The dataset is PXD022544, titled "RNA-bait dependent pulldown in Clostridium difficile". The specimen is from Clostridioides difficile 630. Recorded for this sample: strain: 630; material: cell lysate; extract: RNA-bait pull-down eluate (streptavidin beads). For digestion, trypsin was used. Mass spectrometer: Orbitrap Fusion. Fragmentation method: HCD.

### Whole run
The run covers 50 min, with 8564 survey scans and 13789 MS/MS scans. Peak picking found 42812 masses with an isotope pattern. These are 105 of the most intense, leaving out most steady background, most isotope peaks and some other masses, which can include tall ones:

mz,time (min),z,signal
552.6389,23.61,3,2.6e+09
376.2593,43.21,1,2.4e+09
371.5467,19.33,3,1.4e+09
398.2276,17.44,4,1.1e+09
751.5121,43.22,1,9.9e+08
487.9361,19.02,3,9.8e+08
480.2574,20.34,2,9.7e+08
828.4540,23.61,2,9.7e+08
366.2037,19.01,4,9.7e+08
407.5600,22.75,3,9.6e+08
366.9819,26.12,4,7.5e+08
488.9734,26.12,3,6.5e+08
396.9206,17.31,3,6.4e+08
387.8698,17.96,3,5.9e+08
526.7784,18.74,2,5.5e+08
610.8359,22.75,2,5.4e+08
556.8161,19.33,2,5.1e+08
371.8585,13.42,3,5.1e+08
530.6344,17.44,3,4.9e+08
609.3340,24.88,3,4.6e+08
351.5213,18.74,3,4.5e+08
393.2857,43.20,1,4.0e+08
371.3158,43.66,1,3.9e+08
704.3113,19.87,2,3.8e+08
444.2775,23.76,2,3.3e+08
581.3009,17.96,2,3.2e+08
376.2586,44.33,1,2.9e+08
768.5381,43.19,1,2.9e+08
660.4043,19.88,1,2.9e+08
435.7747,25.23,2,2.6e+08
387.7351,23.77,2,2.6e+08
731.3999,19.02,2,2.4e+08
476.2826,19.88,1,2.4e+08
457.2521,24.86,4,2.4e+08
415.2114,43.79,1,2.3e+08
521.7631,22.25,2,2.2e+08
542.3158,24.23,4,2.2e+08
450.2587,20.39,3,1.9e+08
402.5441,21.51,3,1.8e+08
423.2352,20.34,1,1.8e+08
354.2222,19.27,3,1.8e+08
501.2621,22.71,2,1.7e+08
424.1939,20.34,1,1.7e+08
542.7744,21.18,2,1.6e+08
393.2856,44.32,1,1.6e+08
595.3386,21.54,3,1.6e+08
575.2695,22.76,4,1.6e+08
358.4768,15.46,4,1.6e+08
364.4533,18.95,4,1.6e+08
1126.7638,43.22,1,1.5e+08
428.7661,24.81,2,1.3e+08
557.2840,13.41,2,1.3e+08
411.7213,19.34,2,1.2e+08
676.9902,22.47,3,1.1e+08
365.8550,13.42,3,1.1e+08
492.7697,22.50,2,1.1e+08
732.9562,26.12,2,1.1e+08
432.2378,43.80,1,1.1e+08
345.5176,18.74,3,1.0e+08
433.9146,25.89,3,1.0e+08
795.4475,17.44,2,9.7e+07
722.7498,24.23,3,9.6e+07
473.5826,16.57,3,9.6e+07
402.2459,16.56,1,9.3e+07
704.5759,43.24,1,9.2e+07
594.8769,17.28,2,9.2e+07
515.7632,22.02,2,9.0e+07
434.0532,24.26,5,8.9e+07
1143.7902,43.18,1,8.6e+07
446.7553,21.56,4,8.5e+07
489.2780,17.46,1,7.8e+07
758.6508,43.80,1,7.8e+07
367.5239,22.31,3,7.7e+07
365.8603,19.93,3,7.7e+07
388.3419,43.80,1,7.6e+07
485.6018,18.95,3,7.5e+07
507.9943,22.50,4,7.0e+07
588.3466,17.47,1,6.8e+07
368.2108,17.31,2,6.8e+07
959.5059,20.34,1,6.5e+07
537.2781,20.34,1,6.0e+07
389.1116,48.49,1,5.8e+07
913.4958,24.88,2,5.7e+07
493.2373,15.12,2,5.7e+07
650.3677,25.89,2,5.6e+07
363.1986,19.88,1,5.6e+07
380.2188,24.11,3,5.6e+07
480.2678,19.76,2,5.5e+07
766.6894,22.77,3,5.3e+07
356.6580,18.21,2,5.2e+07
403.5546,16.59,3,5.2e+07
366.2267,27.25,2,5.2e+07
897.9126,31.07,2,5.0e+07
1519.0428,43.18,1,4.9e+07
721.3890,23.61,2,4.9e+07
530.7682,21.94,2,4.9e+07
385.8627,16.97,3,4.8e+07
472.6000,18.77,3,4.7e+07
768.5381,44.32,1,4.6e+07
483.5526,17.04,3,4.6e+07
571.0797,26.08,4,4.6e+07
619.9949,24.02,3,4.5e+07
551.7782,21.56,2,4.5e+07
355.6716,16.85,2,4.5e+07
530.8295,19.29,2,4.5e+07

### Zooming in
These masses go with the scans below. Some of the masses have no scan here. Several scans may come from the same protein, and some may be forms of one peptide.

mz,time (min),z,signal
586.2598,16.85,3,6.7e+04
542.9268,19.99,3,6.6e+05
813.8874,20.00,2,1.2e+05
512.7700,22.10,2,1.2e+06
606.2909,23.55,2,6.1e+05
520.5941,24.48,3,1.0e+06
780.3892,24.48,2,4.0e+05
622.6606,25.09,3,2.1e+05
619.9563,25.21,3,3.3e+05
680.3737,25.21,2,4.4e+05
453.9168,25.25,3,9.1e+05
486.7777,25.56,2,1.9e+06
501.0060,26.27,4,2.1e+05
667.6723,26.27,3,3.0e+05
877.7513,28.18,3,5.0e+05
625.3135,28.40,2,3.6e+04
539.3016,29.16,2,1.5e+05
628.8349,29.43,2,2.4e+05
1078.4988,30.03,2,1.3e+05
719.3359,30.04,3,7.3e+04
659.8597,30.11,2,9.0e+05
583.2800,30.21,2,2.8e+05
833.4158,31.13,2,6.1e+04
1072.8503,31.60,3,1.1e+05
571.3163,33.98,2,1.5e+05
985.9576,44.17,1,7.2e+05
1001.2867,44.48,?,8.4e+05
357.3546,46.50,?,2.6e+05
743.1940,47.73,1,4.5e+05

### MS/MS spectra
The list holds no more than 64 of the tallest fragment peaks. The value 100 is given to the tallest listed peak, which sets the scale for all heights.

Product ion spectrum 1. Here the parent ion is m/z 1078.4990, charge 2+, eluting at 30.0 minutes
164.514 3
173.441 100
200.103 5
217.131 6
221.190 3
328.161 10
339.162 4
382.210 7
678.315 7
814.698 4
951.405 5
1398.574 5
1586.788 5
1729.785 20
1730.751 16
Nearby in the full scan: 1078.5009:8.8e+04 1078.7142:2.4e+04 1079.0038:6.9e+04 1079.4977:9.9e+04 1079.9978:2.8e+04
Peptide call: AGAQVPFSSVNFGTDTSEEGR (good)
What each peak is:
ion	m/z
b3	200.103
b4	328.161
y6	678.315
y9	951.405
y16	1729.785

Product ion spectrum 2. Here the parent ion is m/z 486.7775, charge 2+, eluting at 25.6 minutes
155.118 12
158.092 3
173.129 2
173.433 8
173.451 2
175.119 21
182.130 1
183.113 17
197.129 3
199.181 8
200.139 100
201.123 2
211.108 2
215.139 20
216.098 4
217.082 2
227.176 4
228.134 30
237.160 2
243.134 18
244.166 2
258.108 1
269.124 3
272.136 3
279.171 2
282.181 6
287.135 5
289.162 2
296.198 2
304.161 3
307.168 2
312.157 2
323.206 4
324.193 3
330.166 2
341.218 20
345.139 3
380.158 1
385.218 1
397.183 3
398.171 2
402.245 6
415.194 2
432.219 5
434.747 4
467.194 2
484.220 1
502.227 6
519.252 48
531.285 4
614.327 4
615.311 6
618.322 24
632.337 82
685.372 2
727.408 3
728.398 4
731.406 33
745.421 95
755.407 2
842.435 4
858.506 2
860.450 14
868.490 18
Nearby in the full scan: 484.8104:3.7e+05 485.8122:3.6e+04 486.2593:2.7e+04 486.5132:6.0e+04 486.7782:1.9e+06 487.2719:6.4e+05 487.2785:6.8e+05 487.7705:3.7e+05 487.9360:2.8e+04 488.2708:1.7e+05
Peptide call: NLLLSQER (firm)
What each peak is:
ion	m/z
y1-NH3	158.092
LS-CO internal	173.129
y1	175.119
LS-H2O internal	183.113
LL-CO internal	199.181
a2	200.139
LS internal	201.123
b2-NH3	211.108
SQ internal	216.098
LL internal	227.176
b2	228.134
QE internal	258.108
y2-NH3	287.135
y2	304.161
b3-H2O	323.206
b3-NH3	324.193
b3	341.218
SQE internal	345.139
y3-NH3	415.194
y3	432.219
y4-NH3	502.227
y4	519.252
y5-H2O	614.327
y5-NH3	615.311
y5	632.337
y6-H2O	727.408
y6-NH3	728.398
y6	745.421
y7	858.506
Probably co-isolated: IEISELNR/2 at m/z 487.27, with b2 243.134, y2 289.162, y3 402.245, y4 531.285, y5 618.322, b6 685.372, y6 731.406, y7 860.450

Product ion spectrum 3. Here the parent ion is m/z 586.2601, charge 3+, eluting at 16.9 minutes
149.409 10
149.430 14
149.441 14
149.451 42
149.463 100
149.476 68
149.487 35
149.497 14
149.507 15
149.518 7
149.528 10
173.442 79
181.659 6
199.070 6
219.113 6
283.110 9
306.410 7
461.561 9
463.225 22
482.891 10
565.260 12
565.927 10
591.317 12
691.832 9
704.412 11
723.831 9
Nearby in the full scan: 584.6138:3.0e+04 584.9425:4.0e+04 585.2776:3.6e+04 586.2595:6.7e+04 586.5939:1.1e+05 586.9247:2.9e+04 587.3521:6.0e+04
Peptide call: M[Oxidation]YHEAEEM[Oxidation]LKSNSR (good)
What each peak is:
ion	m/z
a2	283.110
y4	463.225
y12+++	482.891
y5	591.317
y12-CH4SO++	691.832
y6	704.412
y12++	723.831

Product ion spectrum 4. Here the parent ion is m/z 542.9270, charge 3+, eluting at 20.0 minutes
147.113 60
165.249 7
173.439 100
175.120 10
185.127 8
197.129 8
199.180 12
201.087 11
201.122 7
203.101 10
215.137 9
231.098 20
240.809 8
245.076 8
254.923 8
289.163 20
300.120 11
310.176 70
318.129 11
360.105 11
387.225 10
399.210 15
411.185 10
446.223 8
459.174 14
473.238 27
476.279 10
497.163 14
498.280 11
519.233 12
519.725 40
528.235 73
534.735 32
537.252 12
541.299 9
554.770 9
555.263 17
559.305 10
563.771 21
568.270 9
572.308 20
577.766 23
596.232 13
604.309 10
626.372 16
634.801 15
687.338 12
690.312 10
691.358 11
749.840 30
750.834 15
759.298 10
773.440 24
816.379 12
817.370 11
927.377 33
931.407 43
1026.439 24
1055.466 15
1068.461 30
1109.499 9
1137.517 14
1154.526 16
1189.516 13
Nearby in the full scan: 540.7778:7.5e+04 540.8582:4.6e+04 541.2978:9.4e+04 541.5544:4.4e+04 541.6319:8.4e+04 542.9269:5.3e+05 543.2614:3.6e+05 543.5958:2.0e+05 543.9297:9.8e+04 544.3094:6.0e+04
Peptide call: KTESLHDEDVYYK (firm)
What each peak is:
ion	m/z
y1	147.113
SL internal	201.122
TE-CO internal	203.101
TE internal	231.098
DE internal	245.076
TES-H2O internal	300.120
y2	310.176
TES internal	318.129
DED internal	360.105
b4	446.223
DEDV internal	459.174
y3	473.238
HDED internal	497.163
b9-H2O++	519.233
b9-NH3++	519.725
b9++	528.235
y8++	534.735
precursor-NH3+++	537.252
b5-H2O	541.299
b5	559.305
y4	572.308
b10++	577.766
y10++	634.801
y5	687.338
y11-H2O++	690.312
y12++	749.840
y6	816.379
y7	931.407
b9	1055.466
y8	1068.461
b10-NH3	1137.517
b10	1154.526

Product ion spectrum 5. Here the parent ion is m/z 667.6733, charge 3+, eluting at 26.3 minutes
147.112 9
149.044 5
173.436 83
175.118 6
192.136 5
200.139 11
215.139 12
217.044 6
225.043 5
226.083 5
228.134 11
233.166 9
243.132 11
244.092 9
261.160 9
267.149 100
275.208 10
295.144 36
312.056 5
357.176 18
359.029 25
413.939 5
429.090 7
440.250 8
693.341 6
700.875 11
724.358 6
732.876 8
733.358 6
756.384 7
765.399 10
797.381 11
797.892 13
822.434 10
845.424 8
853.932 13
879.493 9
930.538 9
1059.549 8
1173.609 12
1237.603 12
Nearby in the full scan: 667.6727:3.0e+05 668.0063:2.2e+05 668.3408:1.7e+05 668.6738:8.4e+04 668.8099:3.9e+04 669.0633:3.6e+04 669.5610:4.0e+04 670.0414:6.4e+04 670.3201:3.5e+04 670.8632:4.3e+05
Peptide call: FFIENLNEDTKEM[Oxidation]VKK (firm)
What each peak is:
ion	m/z
y1	147.112
NL-CO internal	200.139
IE-CO internal	215.139
EN-H2O internal	226.083
NL internal	228.134
IE internal	243.132
EN internal	244.092
y4++	261.160
a2	267.149
y2	275.208
b2	295.144
IEN internal	357.176
y7++	440.250
y12-CH4SO++	700.875
y12-NH3++	724.358
y12++	732.876
y14-NH3++	845.424
y14++	853.932
y7	879.493
y10-CH4SO	1173.609
y10	1237.603

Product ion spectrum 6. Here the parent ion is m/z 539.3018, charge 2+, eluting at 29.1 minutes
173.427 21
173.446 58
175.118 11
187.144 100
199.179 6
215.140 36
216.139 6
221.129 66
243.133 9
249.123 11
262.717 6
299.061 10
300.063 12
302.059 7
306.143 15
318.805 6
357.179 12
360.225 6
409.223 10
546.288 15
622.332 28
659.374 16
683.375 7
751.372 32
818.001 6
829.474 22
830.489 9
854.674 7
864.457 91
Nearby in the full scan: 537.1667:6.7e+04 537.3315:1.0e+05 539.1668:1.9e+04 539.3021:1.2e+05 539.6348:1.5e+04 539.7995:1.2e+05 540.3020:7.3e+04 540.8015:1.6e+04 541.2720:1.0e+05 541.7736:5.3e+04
Peptide call: TFGLIGENVK (firm)
What each peak is:
ion	m/z
a2	221.129
b2	249.123
b3	306.143
y3	360.225
y5	546.288
y6	659.374
y8	829.474

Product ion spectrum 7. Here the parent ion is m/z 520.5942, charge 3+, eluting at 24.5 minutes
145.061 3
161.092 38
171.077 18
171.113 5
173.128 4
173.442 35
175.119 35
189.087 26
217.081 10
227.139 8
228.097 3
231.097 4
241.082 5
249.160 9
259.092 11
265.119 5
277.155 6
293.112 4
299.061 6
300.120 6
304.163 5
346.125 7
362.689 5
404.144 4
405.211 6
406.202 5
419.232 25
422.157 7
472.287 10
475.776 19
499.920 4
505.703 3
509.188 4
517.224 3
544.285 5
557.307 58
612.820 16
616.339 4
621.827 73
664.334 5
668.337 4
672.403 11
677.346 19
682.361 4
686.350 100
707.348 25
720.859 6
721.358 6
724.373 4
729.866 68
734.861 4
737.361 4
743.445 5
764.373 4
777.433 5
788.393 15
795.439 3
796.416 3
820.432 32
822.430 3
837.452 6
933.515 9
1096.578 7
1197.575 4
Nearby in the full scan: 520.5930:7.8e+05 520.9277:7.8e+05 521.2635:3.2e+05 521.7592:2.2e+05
Peptide call: TSEEYIIYRTER (firm)
What each peak is:
ion	m/z
a2	161.092
b2-H2O	171.077
y1	175.119
b2	189.087
SE internal	217.081
TE internal	231.097
EE-H2O internal	241.082
YI-CO internal	249.160
EE internal	259.092
EY-CO internal	265.119
YI internal	277.155
EY internal	293.112
b3-H2O	300.120
y2	304.163
SEE internal	346.125
y5++	362.689
EEY-H2O internal	404.144
y3	405.211
y6++	419.232
EEY internal	422.157
y7++	475.776
SEEY internal	509.188
y4-NH3	544.285
y8++	557.307
y9-H2O++	612.820
y9++	621.827
y10-H2O++	677.346
y10++	686.350
y5-NH3	707.348
y11-H2O++	720.859
y11-NH3++	721.358
y5	724.373
y11++	729.866
y6-NH3	820.432
y6	837.452
y7-NH3	933.515
y8-NH3	1096.578

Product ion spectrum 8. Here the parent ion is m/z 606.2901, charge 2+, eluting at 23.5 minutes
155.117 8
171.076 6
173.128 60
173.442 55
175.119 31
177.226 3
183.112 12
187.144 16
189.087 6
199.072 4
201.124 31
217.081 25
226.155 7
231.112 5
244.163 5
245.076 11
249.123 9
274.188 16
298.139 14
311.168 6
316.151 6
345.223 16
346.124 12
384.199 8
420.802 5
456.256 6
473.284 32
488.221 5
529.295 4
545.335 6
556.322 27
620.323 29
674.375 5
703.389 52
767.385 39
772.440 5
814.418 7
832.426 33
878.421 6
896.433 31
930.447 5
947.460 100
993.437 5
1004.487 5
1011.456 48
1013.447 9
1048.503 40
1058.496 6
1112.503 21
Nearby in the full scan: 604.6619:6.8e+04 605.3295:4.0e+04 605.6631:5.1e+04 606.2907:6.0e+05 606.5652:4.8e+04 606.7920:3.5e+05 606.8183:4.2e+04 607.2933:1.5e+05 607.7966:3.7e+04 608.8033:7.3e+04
Peptide call: VTDEFM[Oxidation]QAVR (firm)
What each peak is:
ion	m/z
a2	173.128
y1	175.119
b2-H2O	183.112
TD-CO internal	189.087
TD-H2O internal	199.072
b2	201.124
TD internal	217.081
DE internal	245.076
y2	274.188
b3-H2O	298.139
b3	316.151
y3	345.223
TDE internal	346.124
y6++	384.199
y4-NH3	456.256
y4	473.284
y5-CH4SO	556.322
y5	620.323
y6-CH4SO	703.389
y6	767.385
y7-H2O	878.421
y7	896.433
y8-CH4SO	947.460
y8-H2O	993.437
y8	1011.456
y9-CH4SO	1048.503
y9	1112.503

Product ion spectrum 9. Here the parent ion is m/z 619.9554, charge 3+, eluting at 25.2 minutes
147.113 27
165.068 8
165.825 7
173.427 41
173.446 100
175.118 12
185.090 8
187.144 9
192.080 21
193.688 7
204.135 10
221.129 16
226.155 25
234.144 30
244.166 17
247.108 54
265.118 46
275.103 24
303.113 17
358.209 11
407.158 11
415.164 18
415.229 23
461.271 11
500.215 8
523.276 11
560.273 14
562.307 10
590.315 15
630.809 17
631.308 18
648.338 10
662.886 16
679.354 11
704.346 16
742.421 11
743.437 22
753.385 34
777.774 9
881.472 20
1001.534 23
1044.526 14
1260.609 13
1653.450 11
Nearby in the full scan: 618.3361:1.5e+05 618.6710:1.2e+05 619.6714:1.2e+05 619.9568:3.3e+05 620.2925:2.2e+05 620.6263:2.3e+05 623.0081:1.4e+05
Peptide call: EYGTFSEYKYENISK (firm)
What each peak is:
ion	m/z
y1	147.113
y2	234.144
a2	265.118
b2-H2O	275.103
YEN internal	407.158
y4	461.271
y5	590.315
y10++	630.809
y10++ isotope	631.308
y11++	704.346
y7	881.472
y8	1044.526
y10	1260.609

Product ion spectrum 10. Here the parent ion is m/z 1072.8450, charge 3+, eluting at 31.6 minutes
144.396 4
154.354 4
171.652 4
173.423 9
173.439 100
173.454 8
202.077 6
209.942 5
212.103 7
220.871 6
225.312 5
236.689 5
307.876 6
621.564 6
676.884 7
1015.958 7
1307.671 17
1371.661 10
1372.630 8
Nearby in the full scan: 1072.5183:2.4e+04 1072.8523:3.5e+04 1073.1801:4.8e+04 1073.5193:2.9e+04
Peptide call: unknown

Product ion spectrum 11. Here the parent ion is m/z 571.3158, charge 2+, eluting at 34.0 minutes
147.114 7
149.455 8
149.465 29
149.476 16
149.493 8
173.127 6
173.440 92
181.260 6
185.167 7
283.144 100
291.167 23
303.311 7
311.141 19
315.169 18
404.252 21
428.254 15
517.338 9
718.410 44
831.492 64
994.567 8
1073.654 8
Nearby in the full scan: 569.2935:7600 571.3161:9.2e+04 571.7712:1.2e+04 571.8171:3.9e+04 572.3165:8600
Peptide call: FYLSNLLGSK (firm)
What each peak is:
ion	m/z
y1	147.114
a2	283.144
y3	291.167
b2	311.141
LSN internal	315.169
y4	404.252
LSNL internal	428.254
y5	517.338
y7	718.410
y8	831.492
y9	994.567

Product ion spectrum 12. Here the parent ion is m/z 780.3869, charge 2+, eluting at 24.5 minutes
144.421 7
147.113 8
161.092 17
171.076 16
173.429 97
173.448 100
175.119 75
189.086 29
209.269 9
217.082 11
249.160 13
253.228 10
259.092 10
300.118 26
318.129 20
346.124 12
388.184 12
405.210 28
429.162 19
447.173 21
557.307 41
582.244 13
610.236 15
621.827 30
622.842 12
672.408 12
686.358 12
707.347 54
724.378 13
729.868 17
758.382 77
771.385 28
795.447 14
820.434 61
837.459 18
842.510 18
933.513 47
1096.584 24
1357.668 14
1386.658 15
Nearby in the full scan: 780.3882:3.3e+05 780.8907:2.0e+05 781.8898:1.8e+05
Same neutral mass as scan 7, at another charge and at about the same time. Recurring here: scan 7's b2, y1, y3, y5, y6, y8++, y9++ and y11++.
Peptide call: TSEEYIIYRTER (firm)
What each peak is:
ion	m/z
a2	161.092
b2-H2O	171.076
y1	175.119
b2	189.086
SE internal	217.082
EE internal	259.092
b3-H2O	300.118
b3	318.129
SEE internal	346.124
y3-NH3	388.184
y3	405.210
b4-H2O	429.162
b4	447.173
y8++	557.307
a5	582.244
b5	610.236
y9++	621.827
y5-NH3	707.347
y5	724.378
y11++	729.868
precursor-H2O++	771.385
y6-NH3	820.434
y6	837.459
y7-NH3	933.513
y8-NH3	1096.584

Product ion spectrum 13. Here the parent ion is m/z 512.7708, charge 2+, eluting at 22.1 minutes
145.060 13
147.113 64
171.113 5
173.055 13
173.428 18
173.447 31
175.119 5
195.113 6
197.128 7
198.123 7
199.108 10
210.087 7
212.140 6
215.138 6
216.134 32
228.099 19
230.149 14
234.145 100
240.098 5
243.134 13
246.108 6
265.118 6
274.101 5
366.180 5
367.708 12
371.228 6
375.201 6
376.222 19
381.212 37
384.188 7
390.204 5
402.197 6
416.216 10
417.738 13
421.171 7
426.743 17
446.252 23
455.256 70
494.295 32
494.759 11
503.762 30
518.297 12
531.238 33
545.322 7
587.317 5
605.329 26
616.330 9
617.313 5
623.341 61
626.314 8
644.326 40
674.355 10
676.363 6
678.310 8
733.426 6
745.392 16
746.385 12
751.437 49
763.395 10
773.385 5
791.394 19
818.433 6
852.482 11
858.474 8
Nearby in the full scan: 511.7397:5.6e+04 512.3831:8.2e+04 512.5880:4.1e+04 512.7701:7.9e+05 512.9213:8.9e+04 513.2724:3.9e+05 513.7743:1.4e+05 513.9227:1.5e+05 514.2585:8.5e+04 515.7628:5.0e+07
Peptide call: DGTKELFSK (firm)
What each peak is:
ion	m/z
a2	145.060
y1	147.113
b2	173.055
TK-H2O internal	212.140
EL-CO internal	215.138
y2-H2O	216.134
TK internal	230.149
y2	234.145
EL internal	243.134
a3	246.108
b3	274.101
y6-NH3++	367.708
KEL internal	371.228
y6++	376.222
y3	381.212
b4-H2O	384.188
ELF internal	390.204
b4	402.197
GTKE internal	416.216
y7-H2O++	417.738
y7++	426.743
y8-H2O++	446.252
y8++	455.256
y4	494.295
precursor-H2O++	503.762
KELF internal	518.297
b5	531.238
y5-H2O	605.329
a6	616.330
y5	623.341
b6-H2O	626.314
b6	644.326
y6-H2O	733.426
y6	751.437
a7	763.395
b7-H2O	773.385
b7	791.394
y7	852.482

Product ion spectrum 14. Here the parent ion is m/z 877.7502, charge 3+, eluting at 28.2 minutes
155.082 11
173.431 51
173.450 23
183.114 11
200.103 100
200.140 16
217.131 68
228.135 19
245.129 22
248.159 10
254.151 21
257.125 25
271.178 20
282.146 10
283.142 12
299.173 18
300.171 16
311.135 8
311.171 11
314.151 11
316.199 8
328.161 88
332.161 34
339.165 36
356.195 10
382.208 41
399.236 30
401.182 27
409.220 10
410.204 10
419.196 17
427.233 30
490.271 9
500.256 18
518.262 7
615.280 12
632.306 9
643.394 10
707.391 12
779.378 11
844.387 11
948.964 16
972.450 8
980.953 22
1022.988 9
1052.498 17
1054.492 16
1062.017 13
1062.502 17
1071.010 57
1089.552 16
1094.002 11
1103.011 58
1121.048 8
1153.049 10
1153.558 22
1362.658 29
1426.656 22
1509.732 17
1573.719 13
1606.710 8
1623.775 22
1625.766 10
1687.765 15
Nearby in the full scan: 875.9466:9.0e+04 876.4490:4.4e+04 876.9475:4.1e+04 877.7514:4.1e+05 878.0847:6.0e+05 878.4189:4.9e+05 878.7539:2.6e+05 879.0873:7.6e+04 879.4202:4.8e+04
Against scan 1, the neutral mass is about 475.25 Da heavier. The peaks in common include scan 1's b3 and b4. Moved by the same mass: that scan's y6 to 1153.558 (y10 here), y9 to 1426.656 (y13 here).
Peptide call: AGAQVPFSSVNFGTDTSEEGRM[Oxidation]VTK (firm)
What each peak is:
ion	m/z
b3	200.103
y2	248.159
GAQ internal	257.125
AQV internal	299.173
b4-NH3	311.135
PFS-H2O internal	314.151
b4	328.161
PFS internal	332.161
GAQV internal	356.195
a5	399.236
b5-H2O	409.220
b5-NH3	410.204
PFSS internal	419.196
b5	427.233
PFSSV internal	518.262
PFSSVN internal	632.306
y6-CH4SO	643.394
y6	707.391
y15++	844.387
y18-NH3++	972.450
y18++	980.953
y9	1052.498
y19++	1054.492
y20-CH4SO++	1071.010
y10-CH4SO	1089.552
y20-H2O++	1094.002
y20++	1103.011
y10	1153.558
y13-CH4SO	1362.658
y13	1426.656
y14-CH4SO	1509.732
y14	1573.719
y15-CH4SO	1623.775
y15	1687.765

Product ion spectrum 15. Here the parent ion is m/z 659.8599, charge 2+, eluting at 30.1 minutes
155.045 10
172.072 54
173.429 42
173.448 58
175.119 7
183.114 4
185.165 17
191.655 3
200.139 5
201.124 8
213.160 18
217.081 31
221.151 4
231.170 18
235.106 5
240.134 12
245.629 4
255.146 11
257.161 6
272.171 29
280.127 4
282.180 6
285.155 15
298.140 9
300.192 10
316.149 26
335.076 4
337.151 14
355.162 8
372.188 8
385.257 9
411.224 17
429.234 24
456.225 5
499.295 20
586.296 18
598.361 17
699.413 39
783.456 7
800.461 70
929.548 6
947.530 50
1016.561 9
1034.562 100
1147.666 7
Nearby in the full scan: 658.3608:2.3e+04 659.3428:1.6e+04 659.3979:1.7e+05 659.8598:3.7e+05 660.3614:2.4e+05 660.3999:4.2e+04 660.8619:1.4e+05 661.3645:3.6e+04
Peptide call: GNISFTTVNLPR (firm)
What each peak is:
ion	m/z
b2-NH3	155.045
b2	172.072
y1	175.119
IS-H2O internal	183.114
IS internal	201.124
SF internal	235.106
y2-NH3	255.146
a3	257.161
y2	272.171
b3	285.155
b4-NH3	355.162
b4	372.188
y3	385.257
y4	499.295
y5	598.361
y6	699.413
y7	800.461
y8	947.530
y9	1034.562

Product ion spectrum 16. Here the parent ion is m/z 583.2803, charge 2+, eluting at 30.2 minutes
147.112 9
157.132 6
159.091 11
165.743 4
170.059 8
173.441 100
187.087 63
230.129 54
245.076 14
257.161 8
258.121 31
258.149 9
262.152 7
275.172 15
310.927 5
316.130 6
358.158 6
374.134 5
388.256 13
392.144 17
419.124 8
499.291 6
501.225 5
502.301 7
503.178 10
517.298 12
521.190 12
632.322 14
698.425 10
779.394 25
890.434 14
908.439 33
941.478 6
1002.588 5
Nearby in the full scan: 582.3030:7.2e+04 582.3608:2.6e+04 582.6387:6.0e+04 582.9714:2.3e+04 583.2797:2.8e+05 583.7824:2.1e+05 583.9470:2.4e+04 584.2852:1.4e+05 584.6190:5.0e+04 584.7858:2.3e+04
Peptide call: AWEFDELQK (firm)
What each peak is:
ion	m/z
y1	147.112
Imm-W	159.091
a2	230.129
DE internal	245.076
y2-H2O	257.161
b2	258.121
y2-NH3	258.149
y2	275.172
WE internal	316.130
DEL internal	358.158
EFD-H2O internal	374.134
y3	388.256
EFD internal	392.144
y4-H2O	499.291
y4	517.298
EFDE internal	521.190
y5	632.322
y6	779.394
y7-H2O	890.434
y7	908.439

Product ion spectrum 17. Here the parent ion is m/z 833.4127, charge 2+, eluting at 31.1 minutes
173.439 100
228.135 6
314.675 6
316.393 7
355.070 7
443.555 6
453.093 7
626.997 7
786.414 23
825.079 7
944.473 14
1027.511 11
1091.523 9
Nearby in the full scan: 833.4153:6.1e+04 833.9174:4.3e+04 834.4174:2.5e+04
Peptide call: LNFSLM[Oxidation]GTPAEGLSGR (good)
What each peak is:
ion	m/z
b2	228.135
y8	786.414
y10	944.473
y11-CH4SO	1027.511
y11	1091.523

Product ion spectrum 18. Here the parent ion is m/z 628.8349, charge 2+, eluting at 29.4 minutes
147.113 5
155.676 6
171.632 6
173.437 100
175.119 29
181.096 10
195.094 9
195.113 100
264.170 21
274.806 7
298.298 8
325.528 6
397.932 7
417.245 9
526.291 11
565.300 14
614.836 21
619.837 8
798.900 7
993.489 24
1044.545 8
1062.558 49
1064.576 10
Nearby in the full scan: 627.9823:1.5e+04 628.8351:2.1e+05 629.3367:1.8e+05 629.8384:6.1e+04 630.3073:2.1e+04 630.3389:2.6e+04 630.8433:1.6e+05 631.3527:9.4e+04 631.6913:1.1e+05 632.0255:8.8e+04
Peptide call: unidentified

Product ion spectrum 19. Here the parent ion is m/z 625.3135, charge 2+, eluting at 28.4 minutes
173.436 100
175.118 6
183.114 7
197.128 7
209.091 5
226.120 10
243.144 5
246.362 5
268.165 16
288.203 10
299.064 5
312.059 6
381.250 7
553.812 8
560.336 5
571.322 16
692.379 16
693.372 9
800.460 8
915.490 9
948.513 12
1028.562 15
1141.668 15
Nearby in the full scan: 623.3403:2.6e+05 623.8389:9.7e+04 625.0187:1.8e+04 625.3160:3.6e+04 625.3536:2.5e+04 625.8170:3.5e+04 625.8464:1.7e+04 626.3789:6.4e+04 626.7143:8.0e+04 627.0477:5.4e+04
Peptide call: not identified

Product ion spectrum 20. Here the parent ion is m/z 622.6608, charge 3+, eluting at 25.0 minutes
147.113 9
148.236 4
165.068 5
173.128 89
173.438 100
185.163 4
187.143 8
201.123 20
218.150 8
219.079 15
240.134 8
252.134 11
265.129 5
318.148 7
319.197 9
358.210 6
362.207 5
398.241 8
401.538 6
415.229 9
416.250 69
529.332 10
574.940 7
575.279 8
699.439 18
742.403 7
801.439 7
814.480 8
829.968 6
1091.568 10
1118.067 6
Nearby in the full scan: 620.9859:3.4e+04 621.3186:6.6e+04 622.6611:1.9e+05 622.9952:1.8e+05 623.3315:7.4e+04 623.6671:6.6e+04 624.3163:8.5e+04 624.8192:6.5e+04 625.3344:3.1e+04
Peptide call: TVAM[Oxidation]VEKYNN[Deamidated]GIIPTAK (good); alternatively TVAM[Oxidation]VEKYN[Deamidated]NGIIPTAK (speculative)
What each peak is (top candidate):
ion	m/z
y1	147.113
a2	173.128
b2	201.123
y2	218.150
AM[Oxidation] internal	219.079
VAM[Oxidation] internal	318.148
y3	319.197
y4-H2O	398.241
y4	416.250
y5	529.332
y7	699.439
y8	814.480
y10	1091.568

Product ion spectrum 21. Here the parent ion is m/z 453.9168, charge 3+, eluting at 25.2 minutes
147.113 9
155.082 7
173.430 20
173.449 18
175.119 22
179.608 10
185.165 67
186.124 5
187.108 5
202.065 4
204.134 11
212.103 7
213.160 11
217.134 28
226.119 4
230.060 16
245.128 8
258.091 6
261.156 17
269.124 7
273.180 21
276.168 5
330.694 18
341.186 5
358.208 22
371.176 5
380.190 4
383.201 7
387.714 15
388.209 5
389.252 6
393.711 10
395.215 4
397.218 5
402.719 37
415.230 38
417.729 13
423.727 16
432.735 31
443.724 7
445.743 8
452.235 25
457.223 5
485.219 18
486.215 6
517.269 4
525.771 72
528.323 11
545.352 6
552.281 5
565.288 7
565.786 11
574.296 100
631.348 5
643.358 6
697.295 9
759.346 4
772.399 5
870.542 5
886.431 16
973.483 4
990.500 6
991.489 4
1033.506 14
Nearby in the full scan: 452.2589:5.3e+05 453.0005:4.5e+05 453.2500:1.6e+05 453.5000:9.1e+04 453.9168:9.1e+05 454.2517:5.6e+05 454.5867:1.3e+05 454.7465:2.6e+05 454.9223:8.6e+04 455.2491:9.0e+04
Peptide call: VIPFNEDRITR (firm)
What each peak is:
ion	m/z
y1	175.119
a2	185.165
y3-H2O++	186.124
b2	213.160
PF-CO internal	217.134
PF internal	245.128
y4++	273.180
y2	276.168
y5++	330.694
y9+++	383.201
y3	389.252
y6++	395.215
y7-NH3++	443.724
y7++	452.235
y8++	525.771
y4-NH3	528.323
y4	545.352
y9-H2O++	565.288
y9-NH3++	565.786
y9++	574.296
y5-NH3	643.358
PFNEDR internal	759.346
y6-NH3	772.399
y7-NH3	886.431
y8-NH3	1033.506

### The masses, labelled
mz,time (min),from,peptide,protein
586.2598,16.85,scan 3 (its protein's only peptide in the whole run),M[Oxidation]YHEAEEM[Oxidation]LKSNSR,recJ (rests on one peptide)
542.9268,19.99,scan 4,KTESLHDEDVYYK,Vitamin B12-dependent ribonucleotide reductase (Q18BC3)
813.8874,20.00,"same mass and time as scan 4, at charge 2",KTESLHDEDVYYK,Vitamin B12-dependent ribonucleotide reductase (Q18BC3)
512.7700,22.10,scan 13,DGTKELFSK,Vitamin B12-dependent ribonucleotide reductase (Q18BC3)
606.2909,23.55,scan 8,VTDEFM[Oxidation]QAVR,Vitamin B12-dependent ribonucleotide reductase (Q18BC3)
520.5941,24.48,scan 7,TSEEYIIYRTER,nrdD
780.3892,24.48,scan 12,TSEEYIIYRTER,nrdD
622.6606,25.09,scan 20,TVAM[Oxidation]VEKYNN[Deamidated]GIIPTAK,metG
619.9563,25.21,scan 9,EYGTFSEYKYENISK,Vitamin B12-dependent ribonucleotide reductase (Q18BC3)
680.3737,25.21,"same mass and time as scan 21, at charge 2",VIPFNEDRITR,nrdD
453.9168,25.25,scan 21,VIPFNEDRITR,nrdD
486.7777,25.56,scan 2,NLLLSQER,nrdD
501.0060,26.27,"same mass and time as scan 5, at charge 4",FFIENLNEDTKEM[Oxidation]VKK,Vitamin B12-dependent ribonucleotide reductase (Q18BC3)
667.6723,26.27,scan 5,FFIENLNEDTKEM[Oxidation]VKK,Vitamin B12-dependent ribonucleotide reductase (Q18BC3)
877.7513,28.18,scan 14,AGAQVPFSSVNFGTDTSEEGRM[Oxidation]VTK,nrdD
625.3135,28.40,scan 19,no label,-
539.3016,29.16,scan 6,TFGLIGENVK,metG
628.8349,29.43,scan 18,no label,-
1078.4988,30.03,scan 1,AGAQVPFSSVNFGTDTSEEGR,nrdD
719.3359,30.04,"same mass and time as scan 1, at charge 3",AGAQVPFSSVNFGTDTSEEGR,nrdD
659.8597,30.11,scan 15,GNISFTTVNLPR,nrdD
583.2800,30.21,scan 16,AWEFDELQK,Vitamin B12-dependent ribonucleotide reductase (Q18BC3)
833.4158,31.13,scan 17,LNFSLM[Oxidation]GTPAEGLSGR,nrdD
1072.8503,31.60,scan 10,no label,-
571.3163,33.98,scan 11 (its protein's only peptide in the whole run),FYLSNLLGSK,dnaG (rests on one peptide)
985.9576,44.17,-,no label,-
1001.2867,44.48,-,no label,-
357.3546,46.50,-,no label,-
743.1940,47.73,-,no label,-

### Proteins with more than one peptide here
- Scans 1, 2, 7, 12, 14, 15, 17 and 21: 7 peptides of Anaerobic ribonucleoside triphosphate reductase (nrdD, Q18CJ6). These scans cover residues 12-22, 85-96, 352-384, 476-487 and 614-629 of its 783 residues.
- Scans 4, 5, 8, 9, 13 and 16: 6 peptides of Vitamin B12-dependent ribonucleotide reductase (CD630_12610, Q18BC3). These scans cover residues 8-16, 96-104, 275-284, 475-489, 492-507 and 545-557 of its 729 residues.
- Scans 6 and 20: 2 peptides of Methionine--tRNA ligase (metG, Q181D9). These scans cover residues 361-377 and 491-500 of its 645 residues.